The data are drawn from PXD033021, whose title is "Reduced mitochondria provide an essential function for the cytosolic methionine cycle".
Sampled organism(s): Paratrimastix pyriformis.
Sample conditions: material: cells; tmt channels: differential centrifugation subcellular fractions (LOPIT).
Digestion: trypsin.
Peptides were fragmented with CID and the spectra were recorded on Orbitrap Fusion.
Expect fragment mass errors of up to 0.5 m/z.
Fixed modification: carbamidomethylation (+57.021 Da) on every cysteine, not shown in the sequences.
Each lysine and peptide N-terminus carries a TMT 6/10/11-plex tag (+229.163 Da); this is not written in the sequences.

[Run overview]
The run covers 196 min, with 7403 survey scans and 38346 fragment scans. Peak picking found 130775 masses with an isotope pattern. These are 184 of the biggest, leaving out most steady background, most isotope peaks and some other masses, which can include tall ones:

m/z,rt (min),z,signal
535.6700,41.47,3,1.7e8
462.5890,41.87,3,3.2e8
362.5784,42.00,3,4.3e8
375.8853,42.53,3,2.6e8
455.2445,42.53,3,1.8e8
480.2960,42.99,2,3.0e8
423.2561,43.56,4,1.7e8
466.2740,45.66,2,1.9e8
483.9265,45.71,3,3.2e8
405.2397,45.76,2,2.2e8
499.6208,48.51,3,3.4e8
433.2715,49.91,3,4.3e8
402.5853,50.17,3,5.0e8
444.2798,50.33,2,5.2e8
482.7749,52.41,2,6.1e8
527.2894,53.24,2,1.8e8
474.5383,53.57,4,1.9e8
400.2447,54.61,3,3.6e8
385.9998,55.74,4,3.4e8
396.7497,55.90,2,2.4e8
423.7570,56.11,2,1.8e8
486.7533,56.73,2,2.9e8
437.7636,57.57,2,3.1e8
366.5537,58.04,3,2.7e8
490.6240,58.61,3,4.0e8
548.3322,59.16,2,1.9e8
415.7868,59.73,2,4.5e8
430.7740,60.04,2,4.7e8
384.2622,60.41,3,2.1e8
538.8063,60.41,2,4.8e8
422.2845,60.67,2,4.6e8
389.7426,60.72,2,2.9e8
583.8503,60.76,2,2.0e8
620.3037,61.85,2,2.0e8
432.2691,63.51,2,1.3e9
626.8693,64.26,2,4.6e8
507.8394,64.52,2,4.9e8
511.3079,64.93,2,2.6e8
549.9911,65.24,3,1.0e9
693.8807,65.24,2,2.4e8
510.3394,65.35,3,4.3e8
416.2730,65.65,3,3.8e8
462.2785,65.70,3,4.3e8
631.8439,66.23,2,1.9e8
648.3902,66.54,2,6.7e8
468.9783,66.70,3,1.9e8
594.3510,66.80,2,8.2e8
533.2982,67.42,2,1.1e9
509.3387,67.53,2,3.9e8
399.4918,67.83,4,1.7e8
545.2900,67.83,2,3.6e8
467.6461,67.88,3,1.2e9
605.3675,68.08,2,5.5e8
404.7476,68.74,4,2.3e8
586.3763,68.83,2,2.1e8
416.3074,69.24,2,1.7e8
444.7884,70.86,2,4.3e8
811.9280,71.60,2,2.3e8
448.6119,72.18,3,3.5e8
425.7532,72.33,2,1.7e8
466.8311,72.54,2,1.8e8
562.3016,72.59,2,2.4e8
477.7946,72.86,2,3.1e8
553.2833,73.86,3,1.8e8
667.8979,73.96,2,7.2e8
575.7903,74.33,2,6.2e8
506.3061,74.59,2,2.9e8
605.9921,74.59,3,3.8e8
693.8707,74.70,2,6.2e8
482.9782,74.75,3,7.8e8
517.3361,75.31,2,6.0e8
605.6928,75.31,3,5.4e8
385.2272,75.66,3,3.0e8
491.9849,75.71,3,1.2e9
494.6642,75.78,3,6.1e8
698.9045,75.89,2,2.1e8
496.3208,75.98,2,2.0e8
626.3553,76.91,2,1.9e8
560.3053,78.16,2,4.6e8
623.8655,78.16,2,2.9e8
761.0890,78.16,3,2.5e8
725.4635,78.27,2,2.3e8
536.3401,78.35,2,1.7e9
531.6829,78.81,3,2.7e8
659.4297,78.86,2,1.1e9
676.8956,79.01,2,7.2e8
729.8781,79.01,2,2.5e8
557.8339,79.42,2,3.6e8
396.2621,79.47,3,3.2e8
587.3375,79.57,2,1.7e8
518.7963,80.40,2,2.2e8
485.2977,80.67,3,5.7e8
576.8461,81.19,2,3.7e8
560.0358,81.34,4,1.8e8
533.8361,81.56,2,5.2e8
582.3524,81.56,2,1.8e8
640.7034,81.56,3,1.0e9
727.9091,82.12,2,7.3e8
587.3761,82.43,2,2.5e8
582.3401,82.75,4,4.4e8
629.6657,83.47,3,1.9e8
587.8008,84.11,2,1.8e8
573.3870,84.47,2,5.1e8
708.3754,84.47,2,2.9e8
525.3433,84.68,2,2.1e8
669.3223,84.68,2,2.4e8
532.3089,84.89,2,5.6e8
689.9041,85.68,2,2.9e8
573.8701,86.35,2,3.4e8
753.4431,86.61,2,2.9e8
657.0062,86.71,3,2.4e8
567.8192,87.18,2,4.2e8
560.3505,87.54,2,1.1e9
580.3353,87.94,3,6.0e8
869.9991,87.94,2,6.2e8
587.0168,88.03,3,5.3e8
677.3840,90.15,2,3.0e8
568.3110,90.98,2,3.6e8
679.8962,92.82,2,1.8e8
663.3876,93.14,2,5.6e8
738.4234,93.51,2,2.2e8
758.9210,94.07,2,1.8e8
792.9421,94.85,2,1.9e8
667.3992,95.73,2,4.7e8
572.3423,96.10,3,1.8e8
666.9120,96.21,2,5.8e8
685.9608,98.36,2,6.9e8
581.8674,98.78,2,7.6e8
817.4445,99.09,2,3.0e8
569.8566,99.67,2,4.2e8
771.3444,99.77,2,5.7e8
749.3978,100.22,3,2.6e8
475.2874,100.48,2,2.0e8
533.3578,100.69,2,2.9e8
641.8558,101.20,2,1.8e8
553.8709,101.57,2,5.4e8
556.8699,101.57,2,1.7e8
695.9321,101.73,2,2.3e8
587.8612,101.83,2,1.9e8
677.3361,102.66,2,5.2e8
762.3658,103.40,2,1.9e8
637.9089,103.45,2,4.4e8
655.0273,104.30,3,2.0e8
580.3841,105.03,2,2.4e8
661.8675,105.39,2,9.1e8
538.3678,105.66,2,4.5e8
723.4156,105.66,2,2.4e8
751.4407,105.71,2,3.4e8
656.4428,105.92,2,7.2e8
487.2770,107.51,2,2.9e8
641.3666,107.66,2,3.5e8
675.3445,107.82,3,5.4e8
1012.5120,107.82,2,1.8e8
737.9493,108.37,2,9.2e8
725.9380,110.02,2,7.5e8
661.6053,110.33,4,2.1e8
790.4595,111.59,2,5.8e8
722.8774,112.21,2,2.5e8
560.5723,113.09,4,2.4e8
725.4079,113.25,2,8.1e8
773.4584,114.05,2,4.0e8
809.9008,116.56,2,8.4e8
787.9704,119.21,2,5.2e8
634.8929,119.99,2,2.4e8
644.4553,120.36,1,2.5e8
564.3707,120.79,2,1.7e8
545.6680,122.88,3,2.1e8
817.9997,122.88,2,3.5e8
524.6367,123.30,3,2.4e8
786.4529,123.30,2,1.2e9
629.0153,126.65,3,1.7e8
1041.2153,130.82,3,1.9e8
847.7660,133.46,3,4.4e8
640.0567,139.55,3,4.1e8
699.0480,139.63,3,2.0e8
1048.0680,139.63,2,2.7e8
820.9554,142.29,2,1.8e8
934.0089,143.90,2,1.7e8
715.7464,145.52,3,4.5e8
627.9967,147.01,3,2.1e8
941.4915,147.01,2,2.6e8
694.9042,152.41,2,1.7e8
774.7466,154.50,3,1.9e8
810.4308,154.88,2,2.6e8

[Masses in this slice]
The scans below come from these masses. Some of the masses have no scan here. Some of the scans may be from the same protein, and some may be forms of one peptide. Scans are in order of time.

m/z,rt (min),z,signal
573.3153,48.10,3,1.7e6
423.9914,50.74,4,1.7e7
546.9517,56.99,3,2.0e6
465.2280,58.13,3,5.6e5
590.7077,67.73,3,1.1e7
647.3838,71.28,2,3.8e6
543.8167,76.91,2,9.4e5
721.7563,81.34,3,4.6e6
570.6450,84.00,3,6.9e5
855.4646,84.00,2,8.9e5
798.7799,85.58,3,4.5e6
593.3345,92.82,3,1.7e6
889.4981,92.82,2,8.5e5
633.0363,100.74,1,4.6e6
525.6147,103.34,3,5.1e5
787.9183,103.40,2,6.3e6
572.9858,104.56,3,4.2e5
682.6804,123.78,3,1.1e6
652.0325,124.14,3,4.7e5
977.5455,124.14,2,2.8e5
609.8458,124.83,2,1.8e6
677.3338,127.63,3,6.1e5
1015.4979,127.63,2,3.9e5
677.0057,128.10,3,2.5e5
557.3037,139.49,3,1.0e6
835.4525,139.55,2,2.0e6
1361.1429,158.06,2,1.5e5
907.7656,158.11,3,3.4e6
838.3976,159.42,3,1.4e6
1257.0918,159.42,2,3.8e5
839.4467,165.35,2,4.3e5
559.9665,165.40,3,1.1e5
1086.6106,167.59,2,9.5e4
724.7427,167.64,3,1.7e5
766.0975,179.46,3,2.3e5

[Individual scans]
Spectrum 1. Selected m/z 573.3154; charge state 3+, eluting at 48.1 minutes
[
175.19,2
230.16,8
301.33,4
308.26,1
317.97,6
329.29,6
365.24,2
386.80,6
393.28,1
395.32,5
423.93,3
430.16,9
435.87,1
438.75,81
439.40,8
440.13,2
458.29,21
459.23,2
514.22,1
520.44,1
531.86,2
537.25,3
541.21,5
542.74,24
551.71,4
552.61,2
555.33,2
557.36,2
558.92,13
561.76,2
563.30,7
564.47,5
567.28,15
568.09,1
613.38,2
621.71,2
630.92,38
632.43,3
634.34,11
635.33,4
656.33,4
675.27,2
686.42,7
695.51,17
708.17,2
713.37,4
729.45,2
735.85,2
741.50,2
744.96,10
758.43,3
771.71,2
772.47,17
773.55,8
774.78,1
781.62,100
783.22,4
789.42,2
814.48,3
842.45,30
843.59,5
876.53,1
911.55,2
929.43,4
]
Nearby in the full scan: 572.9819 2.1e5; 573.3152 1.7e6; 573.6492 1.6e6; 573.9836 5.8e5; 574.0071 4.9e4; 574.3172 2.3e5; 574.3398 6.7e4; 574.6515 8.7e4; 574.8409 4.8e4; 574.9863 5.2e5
Peak annotations: y4 = 789.42; y4^2 = 395.32; y5 +S = 876.53; y5^2 = 438.75; y7^2 +GE = 531.86; y9^2 +PT = 630.92; y10^2 +E = 695.51; b1 +V = 329.29; b2 +E = 458.29; b3 +P = 555.33; b4 +T = 656.33; b5 +G = 713.37; b6 +E = 842.45; b7 +S = 929.43; b3-H2O = 537.25; a1 = 301.33; b10^2 or y4-NH3 = 772.47; parent-H2O^3 = 567.28; b2 isotope = 459.23; b6 isotope = 843.59
Proposed peptide: VEPTGESPCKR (near certain)
From: Kelch repeat protein (PAPYR_9686, A0ABQ8U7T7)

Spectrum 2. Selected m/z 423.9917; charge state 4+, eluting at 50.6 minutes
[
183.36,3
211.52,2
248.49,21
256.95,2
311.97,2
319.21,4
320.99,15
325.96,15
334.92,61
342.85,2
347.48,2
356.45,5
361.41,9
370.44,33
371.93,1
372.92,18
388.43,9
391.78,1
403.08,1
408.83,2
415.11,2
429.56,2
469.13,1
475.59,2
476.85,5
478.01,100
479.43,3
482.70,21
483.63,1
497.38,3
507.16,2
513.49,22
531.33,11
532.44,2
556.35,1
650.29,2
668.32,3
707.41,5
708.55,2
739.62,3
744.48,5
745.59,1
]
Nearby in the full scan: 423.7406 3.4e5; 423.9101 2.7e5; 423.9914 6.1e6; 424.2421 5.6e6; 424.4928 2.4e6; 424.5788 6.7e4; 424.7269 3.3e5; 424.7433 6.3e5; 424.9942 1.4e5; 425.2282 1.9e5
Peak annotations: nothing assigned
Proposed peptide: no peptide assigned

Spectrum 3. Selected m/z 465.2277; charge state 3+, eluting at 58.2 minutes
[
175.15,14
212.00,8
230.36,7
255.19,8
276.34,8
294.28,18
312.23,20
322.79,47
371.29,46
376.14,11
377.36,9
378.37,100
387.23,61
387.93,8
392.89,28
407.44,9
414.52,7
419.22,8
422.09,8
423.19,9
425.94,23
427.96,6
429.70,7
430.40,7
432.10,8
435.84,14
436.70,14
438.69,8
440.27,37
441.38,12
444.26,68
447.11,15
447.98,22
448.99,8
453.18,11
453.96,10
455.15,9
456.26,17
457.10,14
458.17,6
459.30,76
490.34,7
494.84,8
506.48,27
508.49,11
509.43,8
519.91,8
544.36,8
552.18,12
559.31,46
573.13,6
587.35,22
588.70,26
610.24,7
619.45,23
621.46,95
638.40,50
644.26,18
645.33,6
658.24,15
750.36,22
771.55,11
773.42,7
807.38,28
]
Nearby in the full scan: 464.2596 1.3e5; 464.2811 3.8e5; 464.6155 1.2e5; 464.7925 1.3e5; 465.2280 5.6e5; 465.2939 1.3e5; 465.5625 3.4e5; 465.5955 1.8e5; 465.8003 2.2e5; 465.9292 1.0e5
Peak annotations: y1 +R = 175.15; y2 +H = 312.23; y3 +Q = 440.27; y4 +F = 587.35; y5^2 +G = 322.79; y6 +E = 773.42; y6^2 = 387.23; b3 +FED = 621.46; b4 +E = 750.36; b5 +G = 807.38; b8^2 +FQH = 610.24; y4^2 or y2-H2O = 294.28; parent-H2O^3 = 459.30; y3 isotope = 441.38
Proposed peptide: FEDEGFQHR (near certain)
From: peptidylprolyl isomerase (PAPYR_6944, A0ABQ8UJG5)

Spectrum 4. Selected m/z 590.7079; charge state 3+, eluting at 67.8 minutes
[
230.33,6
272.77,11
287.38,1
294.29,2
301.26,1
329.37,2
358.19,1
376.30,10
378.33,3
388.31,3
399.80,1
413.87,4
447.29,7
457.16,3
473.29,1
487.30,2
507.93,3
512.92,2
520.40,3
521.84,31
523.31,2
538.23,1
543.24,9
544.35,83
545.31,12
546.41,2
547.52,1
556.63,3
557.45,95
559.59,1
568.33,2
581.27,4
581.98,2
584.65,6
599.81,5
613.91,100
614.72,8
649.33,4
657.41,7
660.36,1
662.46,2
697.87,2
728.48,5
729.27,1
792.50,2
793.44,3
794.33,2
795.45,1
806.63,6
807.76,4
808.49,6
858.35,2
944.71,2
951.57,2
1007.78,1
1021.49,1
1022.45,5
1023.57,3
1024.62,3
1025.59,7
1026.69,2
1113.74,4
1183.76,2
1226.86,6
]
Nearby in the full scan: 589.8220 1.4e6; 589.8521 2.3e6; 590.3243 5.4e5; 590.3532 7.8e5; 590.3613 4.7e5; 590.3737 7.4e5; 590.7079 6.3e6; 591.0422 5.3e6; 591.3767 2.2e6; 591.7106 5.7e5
Peak annotations: y1 +K = 376.30; y2 +A = 447.29; y3 +P = 544.35; y3^2 = 272.77; y4 +L = 657.41; y5 +A = 728.48; b3^2 +KPA = 378.33; b4^2 +A = 413.87; b6^2 +SE = 521.84; b7 +A = 1113.74; b7^2 = 557.45; b8 +L = 1226.86; b8^2 = 613.91; b9^2 +P = 662.46; b10^2 +A = 697.87; b4-H2O = 808.49; b6-NH3 = 1025.59; b6-H2O^2 = 512.92; y3 isotope = 545.31; b6-NH3 isotope = 1026.69
Proposed peptide: KPAASEALPAK (near certain)
From: Topoisomerase I C-terminal domain-containing protein (PAPYR_2205, A0ABQ8UPT7)

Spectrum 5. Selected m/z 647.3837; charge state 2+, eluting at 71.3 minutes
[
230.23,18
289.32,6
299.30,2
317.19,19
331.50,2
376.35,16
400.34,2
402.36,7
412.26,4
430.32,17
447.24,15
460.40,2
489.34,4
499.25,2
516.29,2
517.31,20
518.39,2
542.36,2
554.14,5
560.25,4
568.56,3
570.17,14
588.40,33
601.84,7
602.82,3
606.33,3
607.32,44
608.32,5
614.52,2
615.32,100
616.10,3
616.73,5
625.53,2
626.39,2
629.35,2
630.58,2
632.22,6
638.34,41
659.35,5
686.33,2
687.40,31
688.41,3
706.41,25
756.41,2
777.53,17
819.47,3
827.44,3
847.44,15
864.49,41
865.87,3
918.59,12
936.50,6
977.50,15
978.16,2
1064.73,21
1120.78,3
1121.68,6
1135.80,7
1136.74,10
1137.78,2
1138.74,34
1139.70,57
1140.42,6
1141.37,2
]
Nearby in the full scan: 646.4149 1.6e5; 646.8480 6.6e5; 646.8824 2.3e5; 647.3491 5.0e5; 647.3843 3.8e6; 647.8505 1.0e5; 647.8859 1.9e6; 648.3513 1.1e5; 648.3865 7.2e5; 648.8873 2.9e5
Peak annotations: y1 +K = 376.35; y2 +A = 447.24; y3 +C = 607.32; y4 +V = 706.41; y5 +A = 777.53; y6 +S = 864.49; y7 +L = 977.50; b1 +S = 317.19; b2 +L = 430.32; b3 +S = 517.31; b4 +A = 588.40; b5 +V = 687.40; b6 +C = 847.44; b7 +A = 918.59; b2-H2O = 412.26; b3-H2O = 499.25; a1 = 289.32; a2 = 402.36; a6 = 819.47; parent-H2O^2 = 638.34; b3 isotope = 518.39; y3 isotope = 608.32
Proposed peptide: SLSAVCAK (near certain)
From: Translation initiation factor 3 subunit M (PAPYR_6100, A0ABQ8UG81)

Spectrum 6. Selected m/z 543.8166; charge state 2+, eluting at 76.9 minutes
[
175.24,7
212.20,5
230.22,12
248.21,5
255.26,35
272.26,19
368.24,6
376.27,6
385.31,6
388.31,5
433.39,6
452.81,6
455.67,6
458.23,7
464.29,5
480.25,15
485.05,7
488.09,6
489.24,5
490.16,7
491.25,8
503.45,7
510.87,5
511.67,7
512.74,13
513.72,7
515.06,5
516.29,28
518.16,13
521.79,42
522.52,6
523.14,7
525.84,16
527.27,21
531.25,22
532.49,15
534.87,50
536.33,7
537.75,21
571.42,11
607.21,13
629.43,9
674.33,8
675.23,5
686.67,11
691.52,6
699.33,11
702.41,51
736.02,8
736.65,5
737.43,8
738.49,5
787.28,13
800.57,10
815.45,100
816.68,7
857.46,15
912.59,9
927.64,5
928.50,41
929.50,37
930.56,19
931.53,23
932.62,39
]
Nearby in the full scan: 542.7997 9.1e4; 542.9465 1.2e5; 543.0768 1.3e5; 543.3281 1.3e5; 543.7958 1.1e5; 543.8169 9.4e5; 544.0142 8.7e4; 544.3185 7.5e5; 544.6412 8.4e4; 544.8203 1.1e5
Peak annotations: y1 +R = 175.24; y2 +P = 272.26; y3 +L = 385.31; y4 +W = 571.42; y5 +Q = 699.33; y6 +T = 800.57; b2 +GT = 388.31; b3 +Q = 516.29; b4 +W = 702.41; b5 +L = 815.45; b6 +P = 912.59; y3-NH3 = 368.24; parent-H2O^2 = 534.87
Proposed peptide: GTQWLPR (near certain)
From: Fructose-1-phosphate kinase (PAPYR_2882, A0ABQ8UNA9)

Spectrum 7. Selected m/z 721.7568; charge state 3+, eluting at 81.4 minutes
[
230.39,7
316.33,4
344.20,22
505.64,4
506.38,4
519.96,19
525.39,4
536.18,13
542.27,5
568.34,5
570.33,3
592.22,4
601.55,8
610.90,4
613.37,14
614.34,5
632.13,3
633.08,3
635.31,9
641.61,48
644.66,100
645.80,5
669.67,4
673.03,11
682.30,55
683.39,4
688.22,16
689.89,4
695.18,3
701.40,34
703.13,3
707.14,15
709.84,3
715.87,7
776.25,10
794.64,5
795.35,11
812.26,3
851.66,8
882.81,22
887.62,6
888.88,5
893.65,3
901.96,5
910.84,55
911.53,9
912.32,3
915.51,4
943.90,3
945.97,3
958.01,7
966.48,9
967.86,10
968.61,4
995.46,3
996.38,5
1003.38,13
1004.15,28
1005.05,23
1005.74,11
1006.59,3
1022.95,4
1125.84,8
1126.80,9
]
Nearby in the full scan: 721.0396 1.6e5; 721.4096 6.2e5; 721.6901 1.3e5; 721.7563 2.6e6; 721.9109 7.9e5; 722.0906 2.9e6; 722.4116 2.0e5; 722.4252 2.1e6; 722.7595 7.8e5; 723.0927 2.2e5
Peak annotations: y6 = 915.51; y8 +PI = 1125.84; y9^2 +R = 641.61; y12^2 +PGD = 776.25; y15^2 +PTA = 910.84; b1 +N = 344.20; b3 +PT = 542.27; b4 +A = 613.37; b8^2 = 519.96; b11^3 +PIK = 536.18; b14^2 +PVE = 966.48; b14^3 = 644.66; b15^3 +I = 682.30; b3-NH3 = 525.39; a1 = 316.33; b13^3 or y15-H2O^3 = 601.55; b4 isotope = 614.34
Proposed peptide: NPTAPGDRPIKPVEIT (near certain)
From: peptidylprolyl isomerase (PAPYR_6944, A0ABQ8UJG5)

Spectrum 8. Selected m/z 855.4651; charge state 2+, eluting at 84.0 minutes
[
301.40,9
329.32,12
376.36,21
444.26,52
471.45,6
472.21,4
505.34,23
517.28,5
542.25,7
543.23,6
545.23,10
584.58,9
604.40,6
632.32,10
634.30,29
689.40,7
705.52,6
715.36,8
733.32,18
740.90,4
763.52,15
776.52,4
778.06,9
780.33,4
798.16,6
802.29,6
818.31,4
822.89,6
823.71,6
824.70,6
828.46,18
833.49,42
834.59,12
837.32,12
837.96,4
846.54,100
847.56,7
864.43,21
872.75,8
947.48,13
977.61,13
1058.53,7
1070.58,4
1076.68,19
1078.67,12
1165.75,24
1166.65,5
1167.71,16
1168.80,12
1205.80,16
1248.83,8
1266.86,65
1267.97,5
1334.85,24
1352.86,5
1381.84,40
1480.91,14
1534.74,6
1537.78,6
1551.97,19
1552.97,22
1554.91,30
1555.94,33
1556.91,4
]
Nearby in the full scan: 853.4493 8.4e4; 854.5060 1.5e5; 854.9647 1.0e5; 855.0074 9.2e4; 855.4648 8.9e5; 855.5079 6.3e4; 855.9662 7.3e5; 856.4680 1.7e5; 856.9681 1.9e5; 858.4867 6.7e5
Peak annotations: y1 +K = 376.36; y2 +E = 505.34; y3 +E = 634.30; y4 +E = 763.52; y5 +T = 864.43; y6 +L = 977.61; y7 +T = 1078.67; y8 +S = 1165.75; y9 +T = 1266.86; y10 +D = 1381.84; b1 +V = 329.32; b2 +D = 444.26; b3 +T = 545.23; b4 +S = 632.32; b5 +T = 733.32; b7 +LT = 947.48; b8 +E = 1076.68; b9 +E = 1205.80; b10 +E = 1334.85; y9-H2O = 1248.83; b5-H2O = 715.36; b6-H2O = 828.46; b8-H2O = 1058.53; a1 = 301.40; a3 = 517.28; a4 = 604.40; a5 = 705.52; y8 isotope = 1166.65; y9 isotope = 1267.97
Proposed peptide: VDTSTLTEEEK (near certain)
From: Topoisomerase I C-terminal domain-containing protein (PAPYR_2205, A0ABQ8UPT7)

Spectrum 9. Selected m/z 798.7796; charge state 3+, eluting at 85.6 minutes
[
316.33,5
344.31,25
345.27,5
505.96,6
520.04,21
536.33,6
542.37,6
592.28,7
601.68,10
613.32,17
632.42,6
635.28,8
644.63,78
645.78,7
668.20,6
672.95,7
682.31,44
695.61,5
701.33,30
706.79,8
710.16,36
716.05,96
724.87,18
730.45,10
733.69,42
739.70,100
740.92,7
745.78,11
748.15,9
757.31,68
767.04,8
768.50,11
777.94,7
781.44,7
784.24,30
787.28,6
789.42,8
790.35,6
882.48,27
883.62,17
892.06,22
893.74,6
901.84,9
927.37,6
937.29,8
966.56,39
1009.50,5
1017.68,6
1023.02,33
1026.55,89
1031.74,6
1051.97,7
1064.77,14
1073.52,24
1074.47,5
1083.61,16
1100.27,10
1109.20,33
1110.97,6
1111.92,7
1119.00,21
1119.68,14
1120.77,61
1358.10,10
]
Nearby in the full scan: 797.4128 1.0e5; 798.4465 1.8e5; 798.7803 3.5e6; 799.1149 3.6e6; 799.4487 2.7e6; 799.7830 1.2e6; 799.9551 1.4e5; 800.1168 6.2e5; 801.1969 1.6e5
Relative to scan 7, the neutral mass is about 231.07 Da heavier. The peaks in common include scan 7's b1, b3, b4, b8^2, b14^2, b14^3 and b15^3. Moved by the same mass, divided by the ion's charge: that scan's y9^2 to 757.31 (y11^2 here), y15^2 to 1026.55 (y17^2 here).
Peak annotations: y7 = 789.42; y11^2 = 757.31; y17^2 = 1026.55; b1 +N = 344.31; b3 +PT = 542.37; b4 +A = 613.32; b7 +PGD = 882.48; b8^2 +R = 520.04; b13^2 = 901.84; b13^3 = 601.68; b14^2 +E = 966.56; b14^3 = 644.63; b15^2 +I = 1023.02; b15^3 = 682.31; b16^2 +T = 1073.52; b16^3 = 716.05; b17^3 +A = 739.70; y11-H2O^2 = 748.15; a1 = 316.33; b7 isotope = 883.62
Proposed peptide: NPTAPGDRPIKPVEITAC (near certain)
From: peptidylprolyl isomerase (PAPYR_6944, A0ABQ8UJG5)

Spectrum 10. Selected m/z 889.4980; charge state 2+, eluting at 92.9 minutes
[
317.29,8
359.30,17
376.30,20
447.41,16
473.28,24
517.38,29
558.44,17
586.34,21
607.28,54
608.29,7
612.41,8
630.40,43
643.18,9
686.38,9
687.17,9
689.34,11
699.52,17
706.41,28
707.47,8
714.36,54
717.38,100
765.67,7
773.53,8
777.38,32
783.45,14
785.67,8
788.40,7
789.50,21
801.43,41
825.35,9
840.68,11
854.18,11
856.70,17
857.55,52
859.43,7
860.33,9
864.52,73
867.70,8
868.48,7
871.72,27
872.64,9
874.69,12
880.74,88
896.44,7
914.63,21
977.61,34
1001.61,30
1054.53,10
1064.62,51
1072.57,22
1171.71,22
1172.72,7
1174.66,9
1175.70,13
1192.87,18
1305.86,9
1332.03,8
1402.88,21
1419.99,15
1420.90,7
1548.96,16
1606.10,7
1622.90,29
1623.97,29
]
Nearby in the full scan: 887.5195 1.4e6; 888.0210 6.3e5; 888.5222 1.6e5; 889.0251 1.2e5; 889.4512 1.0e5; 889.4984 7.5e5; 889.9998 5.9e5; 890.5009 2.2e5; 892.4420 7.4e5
Compared with scan 5, the neutral mass is about 484.23 Da heavier. Recurring here: that scan's y1, y2, y3, y4, y5, y6 and y7. Shifted by that mass: scan 5's b1 to 801.43 (b5 here), b2 to 914.63 (b6 here), b3 to 1001.61 (b7 here), b4 to 1072.57 (b8 here), b5 to 1171.71 (b9 here).
Peak annotations: y1 +K = 376.30; y2 +A = 447.41; y3 +C = 607.28; y4 +V = 706.41; y5 +A = 777.38; y6 +S = 864.52; y7 +L = 977.61; y8 +S = 1064.62; y10 +LQ = 1305.86; b2 +EN = 473.28; b3 +L = 586.34; b4 +Q = 714.36; b5 +S = 801.43; b6 +L = 914.63; b7 +S = 1001.61; b8 +A = 1072.57; b9 +V = 1171.71; y4-NH3 = 689.34; y9-H2O = 1174.66; y9-NH3 = 1175.70; b5-H2O = 783.45; b6-H2O = 896.44; b8-H2O = 1054.53; a3 = 558.44; a4 = 686.38; a5 = 773.53; b1 or y1-NH3 = 359.30; parent-H2O^2 = 880.74; y3 isotope = 608.29; y4 isotope = 707.47; b9 isotope = 1172.72
Proposed peptide: ENLQSLSAVCAK (near certain)
From: Translation initiation factor 3 subunit M (PAPYR_6100, A0ABQ8UG81)

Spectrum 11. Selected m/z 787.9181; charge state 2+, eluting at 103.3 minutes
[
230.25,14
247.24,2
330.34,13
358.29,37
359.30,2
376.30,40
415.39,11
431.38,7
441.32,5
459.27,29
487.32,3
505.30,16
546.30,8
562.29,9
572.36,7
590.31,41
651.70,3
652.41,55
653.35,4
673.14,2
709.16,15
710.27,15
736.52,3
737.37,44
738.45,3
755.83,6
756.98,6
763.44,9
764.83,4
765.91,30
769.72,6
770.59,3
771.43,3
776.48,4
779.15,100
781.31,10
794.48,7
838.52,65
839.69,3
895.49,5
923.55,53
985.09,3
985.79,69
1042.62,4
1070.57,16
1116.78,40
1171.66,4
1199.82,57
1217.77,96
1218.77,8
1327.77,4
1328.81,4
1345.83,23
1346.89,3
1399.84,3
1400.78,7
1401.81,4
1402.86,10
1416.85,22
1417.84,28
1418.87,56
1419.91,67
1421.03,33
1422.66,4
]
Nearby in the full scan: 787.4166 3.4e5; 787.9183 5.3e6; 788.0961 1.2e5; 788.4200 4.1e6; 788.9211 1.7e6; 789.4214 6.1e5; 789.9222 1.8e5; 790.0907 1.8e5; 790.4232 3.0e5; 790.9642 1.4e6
Peak annotations: y1 +K = 376.30; y2 +E = 505.30; y3 +F = 652.41; y4 +E = 781.31; y5 +G = 838.52; y6 +F = 985.79; y7 +M = 1116.78; y8 +T = 1217.77; b1 +Q = 358.29; b2 +T = 459.27; b3 +M = 590.31; b4 +F = 737.37; b5 +G = 794.48; b6 +E = 923.55; b7 +F = 1070.57; b8 +E = 1199.82; y2-H2O = 487.32; y4-H2O = 763.44; b2-H2O = 441.32; b3-H2O = 572.36; b5-H2O = 776.48; a1 = 330.34; a2 = 431.38; a3 = 562.29; a6 = 895.49; a7 = 1042.62; a8 = 1171.66; parent-H2O^2 = 779.15; y3 isotope = 653.35; b4 isotope = 738.45; y5 isotope = 839.69; y8 isotope = 1218.77
Proposed peptide: QTMFGEFEK (near certain)
From: Oligoendopeptidase F (PAPYR_8097, A0ABQ8UG04)

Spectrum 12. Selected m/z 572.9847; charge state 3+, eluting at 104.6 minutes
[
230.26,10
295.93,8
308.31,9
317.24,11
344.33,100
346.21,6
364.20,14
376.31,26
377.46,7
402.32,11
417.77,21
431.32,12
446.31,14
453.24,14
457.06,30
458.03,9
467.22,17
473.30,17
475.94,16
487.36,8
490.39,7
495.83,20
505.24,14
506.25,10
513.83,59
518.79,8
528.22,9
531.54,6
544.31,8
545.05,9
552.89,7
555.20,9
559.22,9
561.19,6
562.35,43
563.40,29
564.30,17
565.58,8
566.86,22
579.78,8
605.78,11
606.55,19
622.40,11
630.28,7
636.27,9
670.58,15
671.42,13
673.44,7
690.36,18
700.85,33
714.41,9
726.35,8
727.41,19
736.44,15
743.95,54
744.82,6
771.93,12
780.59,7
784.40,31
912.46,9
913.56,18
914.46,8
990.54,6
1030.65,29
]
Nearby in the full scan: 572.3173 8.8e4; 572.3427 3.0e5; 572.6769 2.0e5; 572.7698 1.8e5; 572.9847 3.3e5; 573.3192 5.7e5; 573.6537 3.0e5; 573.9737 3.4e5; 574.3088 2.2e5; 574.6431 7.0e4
Peak annotations: y3 +AAR = 317.24; y4 +E = 446.31; y5 +L = 559.22; y6 +A = 630.28; y7 +P = 727.41; y7^2 = 364.20; y8 +G = 784.40; y10 +FV = 1030.65; b3^2 +RWD = 344.33; b4^2 +F = 417.77; b5^2 +V = 467.22; b6 +G = 990.54; b6^2 = 495.83; b8^2 +PA = 579.78; b9^2 +L = 636.27; b10^2 +E = 700.85; b11^2 +A = 736.44; b12^2 +A = 771.93
Proposed peptide: RWDFVGPALEAAR (near certain)
From: Cap-specific mRNA (nucleoside-2'-O-)-methyltransferase 2 (PAPYR_7703, A0ABQ8UHI6)

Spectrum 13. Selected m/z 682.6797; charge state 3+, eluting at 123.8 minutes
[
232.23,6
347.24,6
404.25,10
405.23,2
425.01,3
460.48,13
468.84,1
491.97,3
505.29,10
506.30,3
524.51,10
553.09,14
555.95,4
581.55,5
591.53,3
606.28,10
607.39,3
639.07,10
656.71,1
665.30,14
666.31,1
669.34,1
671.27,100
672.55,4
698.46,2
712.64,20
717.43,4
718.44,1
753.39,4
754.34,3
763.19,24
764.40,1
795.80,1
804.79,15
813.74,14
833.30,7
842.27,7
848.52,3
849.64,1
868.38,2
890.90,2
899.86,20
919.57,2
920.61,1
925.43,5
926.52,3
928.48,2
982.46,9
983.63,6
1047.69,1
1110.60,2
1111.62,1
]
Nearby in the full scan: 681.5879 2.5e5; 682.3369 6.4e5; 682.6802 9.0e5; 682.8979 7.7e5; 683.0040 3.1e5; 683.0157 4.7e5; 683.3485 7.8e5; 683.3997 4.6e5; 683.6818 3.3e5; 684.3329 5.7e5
Peak annotations: y2 +GR = 232.23; y3 +D = 347.24; y4 +G = 404.25; y5 +T = 505.29; y6 +T = 606.28; y7 +F = 753.39; y8 +D = 868.38; y9 +G = 925.43; y10 +G = 982.46; y10^2 = 491.97; y11 +Q = 1110.60; y11^2 = 555.95; y12^2 +A = 591.53; b5 = 717.43; y4 isotope = 405.23; y5 isotope = 506.30; y6 isotope = 607.39; b5 isotope = 718.44; y9 isotope = 926.52; y10 isotope = 983.63; y11 isotope = 1111.62
Proposed peptide: VIAGFM[Oxidation]AQGGDFTTGDGR isolated at M+1 (very likely)
From: peptidylprolyl isomerase (PAPYR_6944, A0ABQ8UJG5)

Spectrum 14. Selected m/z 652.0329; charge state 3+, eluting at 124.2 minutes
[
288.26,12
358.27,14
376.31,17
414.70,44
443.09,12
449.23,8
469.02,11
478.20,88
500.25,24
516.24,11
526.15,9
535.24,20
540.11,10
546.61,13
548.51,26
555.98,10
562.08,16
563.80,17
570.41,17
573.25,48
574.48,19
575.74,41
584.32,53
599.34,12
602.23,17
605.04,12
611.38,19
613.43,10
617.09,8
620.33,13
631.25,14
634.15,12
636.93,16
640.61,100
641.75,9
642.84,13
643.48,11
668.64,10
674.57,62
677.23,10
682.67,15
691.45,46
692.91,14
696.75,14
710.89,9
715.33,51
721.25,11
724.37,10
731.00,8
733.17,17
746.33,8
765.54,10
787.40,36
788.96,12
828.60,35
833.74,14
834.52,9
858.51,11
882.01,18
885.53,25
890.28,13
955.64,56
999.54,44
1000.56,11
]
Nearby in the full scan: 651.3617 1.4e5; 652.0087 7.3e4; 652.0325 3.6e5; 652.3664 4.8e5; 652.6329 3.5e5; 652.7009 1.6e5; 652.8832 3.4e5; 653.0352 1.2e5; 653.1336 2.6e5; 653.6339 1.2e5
Peak annotations: y2 +IR = 288.26; y4 +DI = 516.24; y5 +G = 573.25; y6 +T = 674.57; y7 +L = 787.40; y8 +A = 858.51; y9 +P = 955.64; y9^2 = 478.20; y10^2 +N = 535.24; y11^2 +G = 563.80; y12^2 +L = 620.33; y13^2 +L = 677.23; b4 = 602.23; b5 +L = 715.33; b6 +L = 828.60; b7 +G = 885.53; b8 +N = 999.54; b8^2 = 500.25; b10^2 +PA = 584.32; b12^2 +LT = 691.45; b8 isotope = 1000.56
Proposed peptide: GGEELLGNPALTGDIIR (near certain)
From: DNA 5'-3' helicase (PAPYR_5094, A0ABQ8UII8)

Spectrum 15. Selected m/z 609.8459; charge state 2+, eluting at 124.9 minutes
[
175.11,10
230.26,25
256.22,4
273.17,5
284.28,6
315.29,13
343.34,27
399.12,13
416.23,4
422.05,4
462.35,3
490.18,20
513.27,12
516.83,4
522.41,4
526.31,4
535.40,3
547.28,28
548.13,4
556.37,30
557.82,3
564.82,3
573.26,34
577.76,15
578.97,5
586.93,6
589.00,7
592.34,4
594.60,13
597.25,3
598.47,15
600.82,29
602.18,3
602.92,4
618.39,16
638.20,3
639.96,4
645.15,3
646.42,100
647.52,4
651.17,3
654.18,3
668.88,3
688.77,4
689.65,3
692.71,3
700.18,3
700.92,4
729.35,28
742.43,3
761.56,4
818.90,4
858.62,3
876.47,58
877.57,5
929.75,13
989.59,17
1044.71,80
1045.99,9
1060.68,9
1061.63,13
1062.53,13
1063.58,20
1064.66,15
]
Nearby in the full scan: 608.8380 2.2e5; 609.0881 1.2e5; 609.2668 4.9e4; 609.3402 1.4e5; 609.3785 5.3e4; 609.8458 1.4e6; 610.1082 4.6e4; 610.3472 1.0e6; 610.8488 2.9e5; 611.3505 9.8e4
Peak annotations: y1 +R = 175.11; y4 +PWD = 573.26; y6 +GV = 729.35; y7 +F = 876.47; b1 +L = 343.34; b2 +F = 490.18; b3 +G = 547.28; b4 +V = 646.42; b7 +PWD = 1044.71; y2-NH3 = 273.17; a1 = 315.29; a2 = 462.35; a4 = 618.39; parent-H2O^2 = 600.82; b3 isotope = 548.13; b4 isotope = 647.52; y7 isotope = 877.57
Proposed peptide: LFGVPWDR (very likely)
From: Cap-specific mRNA (nucleoside-2'-O-)-methyltransferase 2 (PAPYR_7703, A0ABQ8UHI6)

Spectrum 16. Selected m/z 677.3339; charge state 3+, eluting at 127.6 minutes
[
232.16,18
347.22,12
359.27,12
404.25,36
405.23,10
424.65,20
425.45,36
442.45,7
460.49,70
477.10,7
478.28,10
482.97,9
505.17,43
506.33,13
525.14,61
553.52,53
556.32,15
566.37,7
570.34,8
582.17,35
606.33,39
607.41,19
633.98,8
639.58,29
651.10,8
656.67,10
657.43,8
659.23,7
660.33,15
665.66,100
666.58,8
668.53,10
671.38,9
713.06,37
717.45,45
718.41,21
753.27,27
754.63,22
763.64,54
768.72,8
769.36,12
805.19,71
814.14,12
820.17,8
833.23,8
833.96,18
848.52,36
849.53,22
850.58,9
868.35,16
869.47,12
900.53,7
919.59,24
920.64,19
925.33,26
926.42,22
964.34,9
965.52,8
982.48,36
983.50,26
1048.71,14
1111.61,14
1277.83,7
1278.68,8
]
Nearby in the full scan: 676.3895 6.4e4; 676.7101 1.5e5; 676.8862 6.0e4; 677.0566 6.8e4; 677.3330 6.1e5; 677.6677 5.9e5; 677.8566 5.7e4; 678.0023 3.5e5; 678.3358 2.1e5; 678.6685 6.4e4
Peak annotations: y2 +GR = 232.16; y3 +D = 347.22; y4 +G = 404.25; y5 +T = 505.17; y6 +T = 606.33; y7 +F = 753.27; y8 +D = 868.35; y9 +G = 925.33; y10 +G = 982.48; y11 +Q[Deamidated] = 1111.61; y11^2 = 556.32; b2 +VI = 442.45; b4 +AG = 570.34; b5 +F = 717.45; b5^2 = 359.27; b6 +M = 848.52; b7 +A = 919.59; b7^2 = 460.49; b8 +Q[Deamidated] = 1048.71; b9^2 +G = 553.52; b10^2 +G = 582.17; b11 +D = 1277.83; b11^2 = 639.58; b12^2 +F = 713.06; b13^2 +T = 763.64; b14^2 +T = 814.14; y10-H2O^2 = 482.97; b13-H2O^2 = 754.63; b14-H2O^2 = 805.19; parent-H2O^3 = 671.38; y4 isotope = 405.23; y5 isotope = 506.33; y6 isotope = 607.41; b5 isotope = 718.41; b6 isotope = 849.53; y8 isotope = 869.47; y10 isotope = 983.50
Proposed peptide: VIAGFMAQ[Deamidated]GGDFTTGDGR (near certain)
From: peptidylprolyl isomerase (PAPYR_6944, A0ABQ8UJG5)

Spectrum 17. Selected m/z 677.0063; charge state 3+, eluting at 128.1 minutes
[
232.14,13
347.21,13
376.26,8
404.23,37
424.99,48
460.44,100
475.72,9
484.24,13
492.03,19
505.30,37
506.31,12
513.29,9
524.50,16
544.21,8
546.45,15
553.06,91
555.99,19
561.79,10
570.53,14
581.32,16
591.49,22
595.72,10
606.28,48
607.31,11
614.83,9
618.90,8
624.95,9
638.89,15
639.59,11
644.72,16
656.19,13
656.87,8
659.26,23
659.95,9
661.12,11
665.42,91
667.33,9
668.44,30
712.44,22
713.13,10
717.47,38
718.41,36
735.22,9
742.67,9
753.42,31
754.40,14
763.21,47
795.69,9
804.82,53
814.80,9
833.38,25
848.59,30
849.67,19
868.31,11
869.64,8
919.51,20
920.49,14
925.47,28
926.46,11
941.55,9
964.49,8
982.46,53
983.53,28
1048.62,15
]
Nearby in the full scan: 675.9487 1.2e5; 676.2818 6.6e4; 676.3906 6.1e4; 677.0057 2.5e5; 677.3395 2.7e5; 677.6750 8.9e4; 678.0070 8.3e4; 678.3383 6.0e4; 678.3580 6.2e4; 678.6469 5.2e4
Against scan 16, the neutral mass is about 0.98 Da lighter. The peaks in common include scan 16's y4, y5, y6, y7, y8, y9, y10 and y11^2.
Peak annotations: y2 +GR = 232.14; y3 +D = 347.21; y4 +G = 404.23; y5 +T = 505.30; y6 +T = 606.28; y7 +F = 753.42; y8 +D = 868.31; y9 +G = 925.47; y10 +G = 982.46; y10^2 = 492.03; y11^2 +Q = 555.99; y12^2 +A = 591.49; y13^2 +M = 656.87; b4 = 570.53; b5 +F = 717.47; b6 +M = 848.59; b7 +A = 919.51; b7^2 = 460.44; b9^2 +QG = 553.06; b10^2 +G = 581.32; b11^2 +D = 638.89; b12^2 +F = 712.44; b13^2 +T = 763.21; y5 isotope = 506.31; y6 isotope = 607.31; y7 isotope = 754.40; b6 isotope = 849.67; b7 isotope = 920.49; y9 isotope = 926.46; y10 isotope = 983.53
Proposed peptide: VIAGFMAQGGDFTTGDGR (near certain)
From: peptidylprolyl isomerase (PAPYR_6944, A0ABQ8UJG5)

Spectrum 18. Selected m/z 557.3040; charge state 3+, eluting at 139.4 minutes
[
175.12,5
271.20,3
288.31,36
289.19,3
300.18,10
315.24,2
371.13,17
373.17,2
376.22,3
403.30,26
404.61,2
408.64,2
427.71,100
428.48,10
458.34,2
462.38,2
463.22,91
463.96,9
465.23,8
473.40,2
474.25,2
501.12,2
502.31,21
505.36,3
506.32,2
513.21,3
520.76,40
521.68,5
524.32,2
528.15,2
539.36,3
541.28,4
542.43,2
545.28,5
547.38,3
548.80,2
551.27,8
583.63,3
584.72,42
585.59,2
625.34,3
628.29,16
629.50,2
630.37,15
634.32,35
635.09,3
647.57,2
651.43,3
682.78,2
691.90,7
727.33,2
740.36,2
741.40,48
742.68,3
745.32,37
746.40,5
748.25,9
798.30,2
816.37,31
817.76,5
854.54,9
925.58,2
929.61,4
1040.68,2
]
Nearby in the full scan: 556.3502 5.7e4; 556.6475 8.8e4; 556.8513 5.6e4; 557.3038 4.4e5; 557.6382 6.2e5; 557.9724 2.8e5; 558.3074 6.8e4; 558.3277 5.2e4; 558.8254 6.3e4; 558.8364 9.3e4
Peak annotations: y1 +R = 175.12; y2 +L = 288.31; y3 +D = 403.30; y4 +V = 502.31; y6 +AG = 630.37; y7 +D = 745.32; y7^2 = 373.17; y8 +A = 816.37; y8^2 = 408.64; y9 +L = 929.61; y9^2 = 465.23; b3 +DPA = 513.21; b4 +D = 628.29; b5 +I = 741.40; b5^2 = 371.13; b6 +L = 854.54; b6^2 = 427.71; b7 +A = 925.58; b7^2 = 463.22; b8 +D = 1040.68; b8^2 = 520.76; b10^2 +AG = 584.72; b11^2 +V = 634.32; b12^2 +D = 691.90; b13^2 +L = 748.25; y5-H2O = 541.28; b11-H2O^2 = 625.34; y7 isotope = 746.40
Proposed peptide: DPADILADAGVDLR (near certain)
From: Oligoendopeptidase F (PAPYR_8097, A0ABQ8UG04)

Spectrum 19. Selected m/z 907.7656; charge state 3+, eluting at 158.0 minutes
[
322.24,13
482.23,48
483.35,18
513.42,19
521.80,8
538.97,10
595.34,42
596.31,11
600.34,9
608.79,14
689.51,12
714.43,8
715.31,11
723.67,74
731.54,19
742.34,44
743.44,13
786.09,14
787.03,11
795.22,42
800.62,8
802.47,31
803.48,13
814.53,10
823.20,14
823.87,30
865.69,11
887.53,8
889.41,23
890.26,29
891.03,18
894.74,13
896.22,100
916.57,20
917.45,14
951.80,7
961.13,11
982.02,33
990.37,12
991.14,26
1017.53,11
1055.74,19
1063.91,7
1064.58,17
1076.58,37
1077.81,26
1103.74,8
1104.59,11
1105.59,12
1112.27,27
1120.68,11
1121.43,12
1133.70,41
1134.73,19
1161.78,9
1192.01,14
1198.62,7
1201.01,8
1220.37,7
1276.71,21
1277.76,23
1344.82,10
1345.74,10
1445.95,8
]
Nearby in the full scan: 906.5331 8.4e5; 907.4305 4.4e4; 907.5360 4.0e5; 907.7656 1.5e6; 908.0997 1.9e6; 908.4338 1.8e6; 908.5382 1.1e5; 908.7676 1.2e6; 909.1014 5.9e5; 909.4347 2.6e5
Peak annotations: y2 +FR = 322.24; y3 +C = 482.23; y4 +L = 595.34; y5 +F = 742.34; y6 +F = 889.41; y7 +Q = 1017.53; y8 +S = 1104.59; y10 +N[Deamidated]G = 1276.71; y11^2 +T = 689.51; y13^2 +PN = 795.22; y14^2 +G = 823.87; y20^2 = 1161.78; b3 +GIL = 513.42; b4 +S = 600.34; b5 +M = 731.54; b6 +A = 802.47; b7 +N = 916.57; b8 +C = 1076.58; b8^2 = 538.97; b9 +G = 1133.70; b11 +PN = 1344.82; b12^2 +T = 723.67; b17^2 = 990.37; b18^2 +F = 1063.91; b19^2 +L = 1120.68; y13-H2O^2 = 786.09; y14-H2O^2 = 814.53; b14-H2O^2 = 800.62; b12-H2O^2 or b5-NH3 = 714.43; y3 isotope = 483.35; y4 isotope = 596.31; y5 isotope = 743.44; b6 isotope = 803.48; b7 isotope = 917.45; b9 isotope = 1134.73; b11 isotope = 1345.74
Proposed peptide: GILSMANCGPNTN[Deamidated]GSQFFLCFR (very likely)
From: peptidylprolyl isomerase (PAPYR_6944, A0ABQ8UJG5)

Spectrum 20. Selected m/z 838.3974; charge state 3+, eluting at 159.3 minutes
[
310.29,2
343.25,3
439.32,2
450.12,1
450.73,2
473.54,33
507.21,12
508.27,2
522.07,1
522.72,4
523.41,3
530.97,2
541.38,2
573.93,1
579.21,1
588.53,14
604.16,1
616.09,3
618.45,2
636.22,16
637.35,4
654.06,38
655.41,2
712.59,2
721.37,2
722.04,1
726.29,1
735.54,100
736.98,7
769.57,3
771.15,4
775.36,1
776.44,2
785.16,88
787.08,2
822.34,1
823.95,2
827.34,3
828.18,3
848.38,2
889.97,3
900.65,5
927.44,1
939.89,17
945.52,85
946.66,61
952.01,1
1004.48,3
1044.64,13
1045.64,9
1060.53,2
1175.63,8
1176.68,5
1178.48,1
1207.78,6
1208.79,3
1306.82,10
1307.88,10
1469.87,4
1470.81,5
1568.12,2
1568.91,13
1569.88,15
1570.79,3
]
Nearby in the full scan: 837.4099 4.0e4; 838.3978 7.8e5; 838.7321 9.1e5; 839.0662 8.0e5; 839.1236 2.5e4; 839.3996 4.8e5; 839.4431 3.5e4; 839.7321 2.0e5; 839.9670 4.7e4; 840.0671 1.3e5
Peak annotations: y4 = 507.21; y5 +E = 636.22; y8 +PLV = 945.52; y8^2 = 473.54; y9 +V = 1044.64; y10 +Y = 1207.78; b1 +L = 343.25; b5 = 769.57; b6 +M = 900.65; b8 +CD = 1175.63; b8^2 = 588.53; b9 +M = 1306.82; b9^2 = 654.06; b10 +Y = 1469.87; b11 +V = 1568.91; b11^2 = 785.16; b13^2 +PL = 889.97; b14^2 +V = 939.89; y6 or b10^2 = 735.54; y4 isotope = 508.27; y5 isotope = 637.35; y8 isotope = 946.66; y9 isotope = 1045.64; b8 isotope = 1176.68; y10 isotope = 1208.79; b9 isotope = 1307.88; b11 isotope = 1569.88
Proposed peptide: LPTLDMCDMYVPLVEGCDR (near certain)
From: Oligoendopeptidase F (PAPYR_8097, A0ABQ8UG04)

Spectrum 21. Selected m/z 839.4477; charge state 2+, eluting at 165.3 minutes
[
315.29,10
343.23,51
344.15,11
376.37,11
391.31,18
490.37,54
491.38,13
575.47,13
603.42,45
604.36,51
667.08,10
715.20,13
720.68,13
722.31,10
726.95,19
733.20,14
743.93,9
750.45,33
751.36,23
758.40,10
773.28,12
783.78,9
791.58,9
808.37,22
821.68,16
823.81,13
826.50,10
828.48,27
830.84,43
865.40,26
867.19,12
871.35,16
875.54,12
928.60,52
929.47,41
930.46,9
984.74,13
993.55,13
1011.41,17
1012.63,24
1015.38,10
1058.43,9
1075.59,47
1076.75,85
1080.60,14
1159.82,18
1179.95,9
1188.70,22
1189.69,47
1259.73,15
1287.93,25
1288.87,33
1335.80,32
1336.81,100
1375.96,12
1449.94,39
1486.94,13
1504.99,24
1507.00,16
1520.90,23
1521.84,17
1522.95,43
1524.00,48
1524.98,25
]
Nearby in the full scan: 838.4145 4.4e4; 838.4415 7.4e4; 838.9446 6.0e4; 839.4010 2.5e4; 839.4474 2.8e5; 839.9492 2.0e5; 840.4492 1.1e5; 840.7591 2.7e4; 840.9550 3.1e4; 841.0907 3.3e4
Peak annotations: y3 +SER = 391.31; y7 = 871.35; y8 +G = 928.60; y9 +F = 1075.59; y10 +L = 1188.70; y11 +F = 1335.80; b1 +L = 343.23; b2 +F = 490.37; b3 +L = 603.42; b4 +F = 750.45; b9 = 1287.93; y9-NH3 = 1058.43; b7-H2O = 993.55; a1 = 315.29; a3 = 575.47; parent-H2O^2 = 830.84; b2 isotope = 491.38
Proposed peptide: LFLFGGFFESER (near certain)
From: Kelch repeat protein (PAPYR_9686, A0ABQ8U7T7)

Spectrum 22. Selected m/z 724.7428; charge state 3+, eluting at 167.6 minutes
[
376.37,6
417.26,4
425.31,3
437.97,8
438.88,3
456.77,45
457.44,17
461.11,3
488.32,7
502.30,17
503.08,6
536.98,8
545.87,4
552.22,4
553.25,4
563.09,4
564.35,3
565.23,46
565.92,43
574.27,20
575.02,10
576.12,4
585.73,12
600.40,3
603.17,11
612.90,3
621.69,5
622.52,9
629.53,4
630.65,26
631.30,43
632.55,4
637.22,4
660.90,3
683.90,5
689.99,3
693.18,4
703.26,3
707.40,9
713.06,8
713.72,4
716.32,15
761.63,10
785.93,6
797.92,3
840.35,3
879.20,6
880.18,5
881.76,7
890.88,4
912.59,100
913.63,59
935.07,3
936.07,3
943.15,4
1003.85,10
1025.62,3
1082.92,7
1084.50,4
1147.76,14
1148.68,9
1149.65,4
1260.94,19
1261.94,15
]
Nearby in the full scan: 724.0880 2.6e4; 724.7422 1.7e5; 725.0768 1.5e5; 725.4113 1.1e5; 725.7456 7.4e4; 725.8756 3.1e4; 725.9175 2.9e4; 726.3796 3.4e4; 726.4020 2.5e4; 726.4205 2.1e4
Peak annotations: y3 +IER = 417.26; y4 +A = 488.32; y5 +D = 603.17; y6 +L = 716.32; y8 +PV = 912.59; y8^2 = 456.77; y9 +L = 1025.62; y10 +G = 1082.92; y11^2 +S = 585.73; b4 = 632.55; b5 +E = 761.63; b6^2 +L = 437.97; b7 +E = 1003.85; b9 +SG = 1147.76; b9^2 = 574.27; b10 +L = 1260.94; b10^2 = 631.30; b9-H2O^2 = 565.23; y8 isotope = 913.63; b9 isotope = 1148.68; b10 isotope = 1261.94
Proposed peptide: VVFGELESGLPVLDAIER (near certain)
From: peptidylprolyl isomerase (PAPYR_6944, A0ABQ8UJG5)

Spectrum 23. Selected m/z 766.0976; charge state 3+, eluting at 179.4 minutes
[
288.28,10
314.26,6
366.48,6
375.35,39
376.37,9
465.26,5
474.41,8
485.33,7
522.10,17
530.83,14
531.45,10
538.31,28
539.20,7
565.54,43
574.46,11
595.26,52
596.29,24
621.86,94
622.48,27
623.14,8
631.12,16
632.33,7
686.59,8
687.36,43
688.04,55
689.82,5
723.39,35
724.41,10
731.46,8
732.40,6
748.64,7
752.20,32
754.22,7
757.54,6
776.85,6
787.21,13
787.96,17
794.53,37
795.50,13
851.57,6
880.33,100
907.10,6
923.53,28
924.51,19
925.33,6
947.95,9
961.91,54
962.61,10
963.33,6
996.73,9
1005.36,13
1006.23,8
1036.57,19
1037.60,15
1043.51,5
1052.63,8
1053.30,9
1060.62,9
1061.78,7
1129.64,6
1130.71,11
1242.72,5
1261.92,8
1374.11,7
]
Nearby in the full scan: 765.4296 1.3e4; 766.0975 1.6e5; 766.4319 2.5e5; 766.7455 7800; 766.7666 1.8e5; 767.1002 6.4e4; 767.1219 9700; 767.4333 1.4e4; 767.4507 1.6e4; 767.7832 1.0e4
Peak annotations: y2 +LR = 288.28; y3 +S = 375.35; y4 +Y = 538.31; y5 +G = 595.26; y6 +Q = 723.39; y7 +A = 794.53; y8 +E = 923.53; y9 +I = 1036.57; y17^2 = 963.33; b3 +AAL = 485.33; b5 +FV = 731.46; b8 +DTL = 1060.62; b8^2 = 530.83; b9^2 +S = 574.46; b10^2 +L = 631.12; b11^2 +I = 687.36; b12^2 +E = 752.20; b14^2 +AQ = 851.57; b15^2 +G = 880.33; b16^2 +Y = 961.91; b17^2 +S = 1005.36; b9-H2O = 1129.64; b9-H2O^2 = 565.54; b10-H2O = 1242.72; b10-H2O^2 = 621.86; b18-H2O^2 = 1052.63; y3 isotope = 376.37; y4 isotope = 539.20; y5 isotope = 596.29; y6 isotope = 724.41; y7 isotope = 795.50; y8 isotope = 924.51; y9 isotope = 1037.60
Proposed peptide: AALFVDTLSLIEAQGYSLR (near certain)
From: TIGR02452 family protein (PAPYR_5793, A0ABQ8UHX8)

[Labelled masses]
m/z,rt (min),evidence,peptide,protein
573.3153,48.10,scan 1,VEPTGESPCKR,Kelch repeat protein (A0ABQ8U7T7)
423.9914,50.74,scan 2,unknown,-
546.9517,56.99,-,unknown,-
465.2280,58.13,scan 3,FEDEGFQHR,peptidylprolyl isomerase (A0ABQ8UJG5)
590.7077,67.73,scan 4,KPAASEALPAK,Topoisomerase I C-terminal domain-containing protein (A0ABQ8UPT7)
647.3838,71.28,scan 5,SLSAVCAK,Translation initiation factor 3 subunit M (A0ABQ8UG81)
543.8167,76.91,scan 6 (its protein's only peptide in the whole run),GTQWLPR,Fructose-1-phosphate kinase (A0ABQ8UNA9) (rests on one peptide)
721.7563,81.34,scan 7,NPTAPGDRPIKPVEIT,peptidylprolyl isomerase (A0ABQ8UJG5)
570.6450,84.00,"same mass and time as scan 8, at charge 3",VDTSTLTEEEK,Topoisomerase I C-terminal domain-containing protein (A0ABQ8UPT7)
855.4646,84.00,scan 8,VDTSTLTEEEK,Topoisomerase I C-terminal domain-containing protein (A0ABQ8UPT7)
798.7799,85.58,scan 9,NPTAPGDRPIKPVEITAC,peptidylprolyl isomerase (A0ABQ8UJG5)
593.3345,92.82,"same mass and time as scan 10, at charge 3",ENLQSLSAVCAK,Translation initiation factor 3 subunit M (A0ABQ8UG81)
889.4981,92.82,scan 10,ENLQSLSAVCAK,Translation initiation factor 3 subunit M (A0ABQ8UG81)
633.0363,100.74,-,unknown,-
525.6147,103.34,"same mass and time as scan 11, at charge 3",QTMFGEFEK,Oligoendopeptidase F (A0ABQ8UG04)
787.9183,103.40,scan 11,QTMFGEFEK,Oligoendopeptidase F (A0ABQ8UG04)
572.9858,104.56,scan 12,RWDFVGPALEAAR,Cap-specific mRNA (nucleoside-2'-O-)-methyltransferase 2 (A0ABQ8UHI6)
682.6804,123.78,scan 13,VIAGFM[Oxidation]AQGGDFTTGDGR isolated at M+1,peptidylprolyl isomerase (A0ABQ8UJG5)
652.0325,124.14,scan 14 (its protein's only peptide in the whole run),GGEELLGNPALTGDIIR,DNA 5'-3' helicase (A0ABQ8UII8) (rests on one peptide)
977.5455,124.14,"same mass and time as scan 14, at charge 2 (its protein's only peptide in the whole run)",GGEELLGNPALTGDIIR,DNA 5'-3' helicase (A0ABQ8UII8) (rests on one peptide)
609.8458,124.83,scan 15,LFGVPWDR,Cap-specific mRNA (nucleoside-2'-O-)-methyltransferase 2 (A0ABQ8UHI6)
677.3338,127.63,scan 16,VIAGFMAQ[Deamidated]GGDFTTGDGR,peptidylprolyl isomerase (A0ABQ8UJG5)
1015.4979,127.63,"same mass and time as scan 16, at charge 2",VIAGFMAQ[Deamidated]GGDFTTGDGR,peptidylprolyl isomerase (A0ABQ8UJG5)
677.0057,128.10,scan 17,VIAGFMAQGGDFTTGDGR,peptidylprolyl isomerase (A0ABQ8UJG5)
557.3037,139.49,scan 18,DPADILADAGVDLR,Oligoendopeptidase F (A0ABQ8UG04)
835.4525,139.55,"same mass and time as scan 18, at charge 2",DPADILADAGVDLR,Oligoendopeptidase F (A0ABQ8UG04)
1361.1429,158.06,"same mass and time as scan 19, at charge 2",GILSMANCGPNTN[Deamidated]GSQFFLCFR,peptidylprolyl isomerase (A0ABQ8UJG5)
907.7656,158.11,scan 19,GILSMANCGPNTN[Deamidated]GSQFFLCFR,peptidylprolyl isomerase (A0ABQ8UJG5)
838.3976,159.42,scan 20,LPTLDMCDMYVPLVEGCDR,Oligoendopeptidase F (A0ABQ8UG04)
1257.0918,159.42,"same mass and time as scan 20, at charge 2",LPTLDMCDMYVPLVEGCDR,Oligoendopeptidase F (A0ABQ8UG04)
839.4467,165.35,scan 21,LFLFGGFFESER,Kelch repeat protein (A0ABQ8U7T7)
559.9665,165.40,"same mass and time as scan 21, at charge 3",LFLFGGFFESER,Kelch repeat protein (A0ABQ8U7T7)
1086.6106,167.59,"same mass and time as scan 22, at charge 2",VVFGELESGLPVLDAIER,peptidylprolyl isomerase (A0ABQ8UJG5)
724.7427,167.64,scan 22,VVFGELESGLPVLDAIER,peptidylprolyl isomerase (A0ABQ8UJG5)
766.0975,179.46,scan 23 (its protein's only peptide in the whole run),AALFVDTLSLIEAQGYSLR,TIGR02452 family protein (A0ABQ8UHX8) (rests on one peptide)

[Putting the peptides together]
- Scans 1 and 21: 2 peptides of Kelch repeat protein (PAPYR_9686, A0ABQ8U7T7). These scans cover residues 89-99 and 216-227 of its 311 residues.
- Scans 3, 7, 9, 13, 16, 17, 19 and 22: 6 peptides of peptidylprolyl isomerase (PAPYR_6944, A0ABQ8UJG5). These scans cover residues 63-80, 90-98, 103-124 and 134-169 of its 489 residues.
- Scans 4 and 8: 2 peptides of Topoisomerase I C-terminal domain-containing protein (PAPYR_2205, A0ABQ8UPT7). These scans cover residues 94-104 and 224-234 of its 305 residues.
- Scans 5 and 10: 2 peptides of Translation initiation factor 3 subunit M (PAPYR_6100, A0ABQ8UG81). These scans cover residues 89-100 of its 116 residues.
- Scans 11, 18 and 20: 3 peptides of Oligoendopeptidase F (PAPYR_8097, A0ABQ8UG04). These scans cover residues 294-312, 461-469 and 590-603 of its 629 residues.
- Scans 12 and 15: 2 peptides of Cap-specific mRNA (nucleoside-2'-O-)-methyltransferase 2 (PAPYR_7703, A0ABQ8UHI6). These scans cover residues 267-274 and 670-682 of its 998 residues.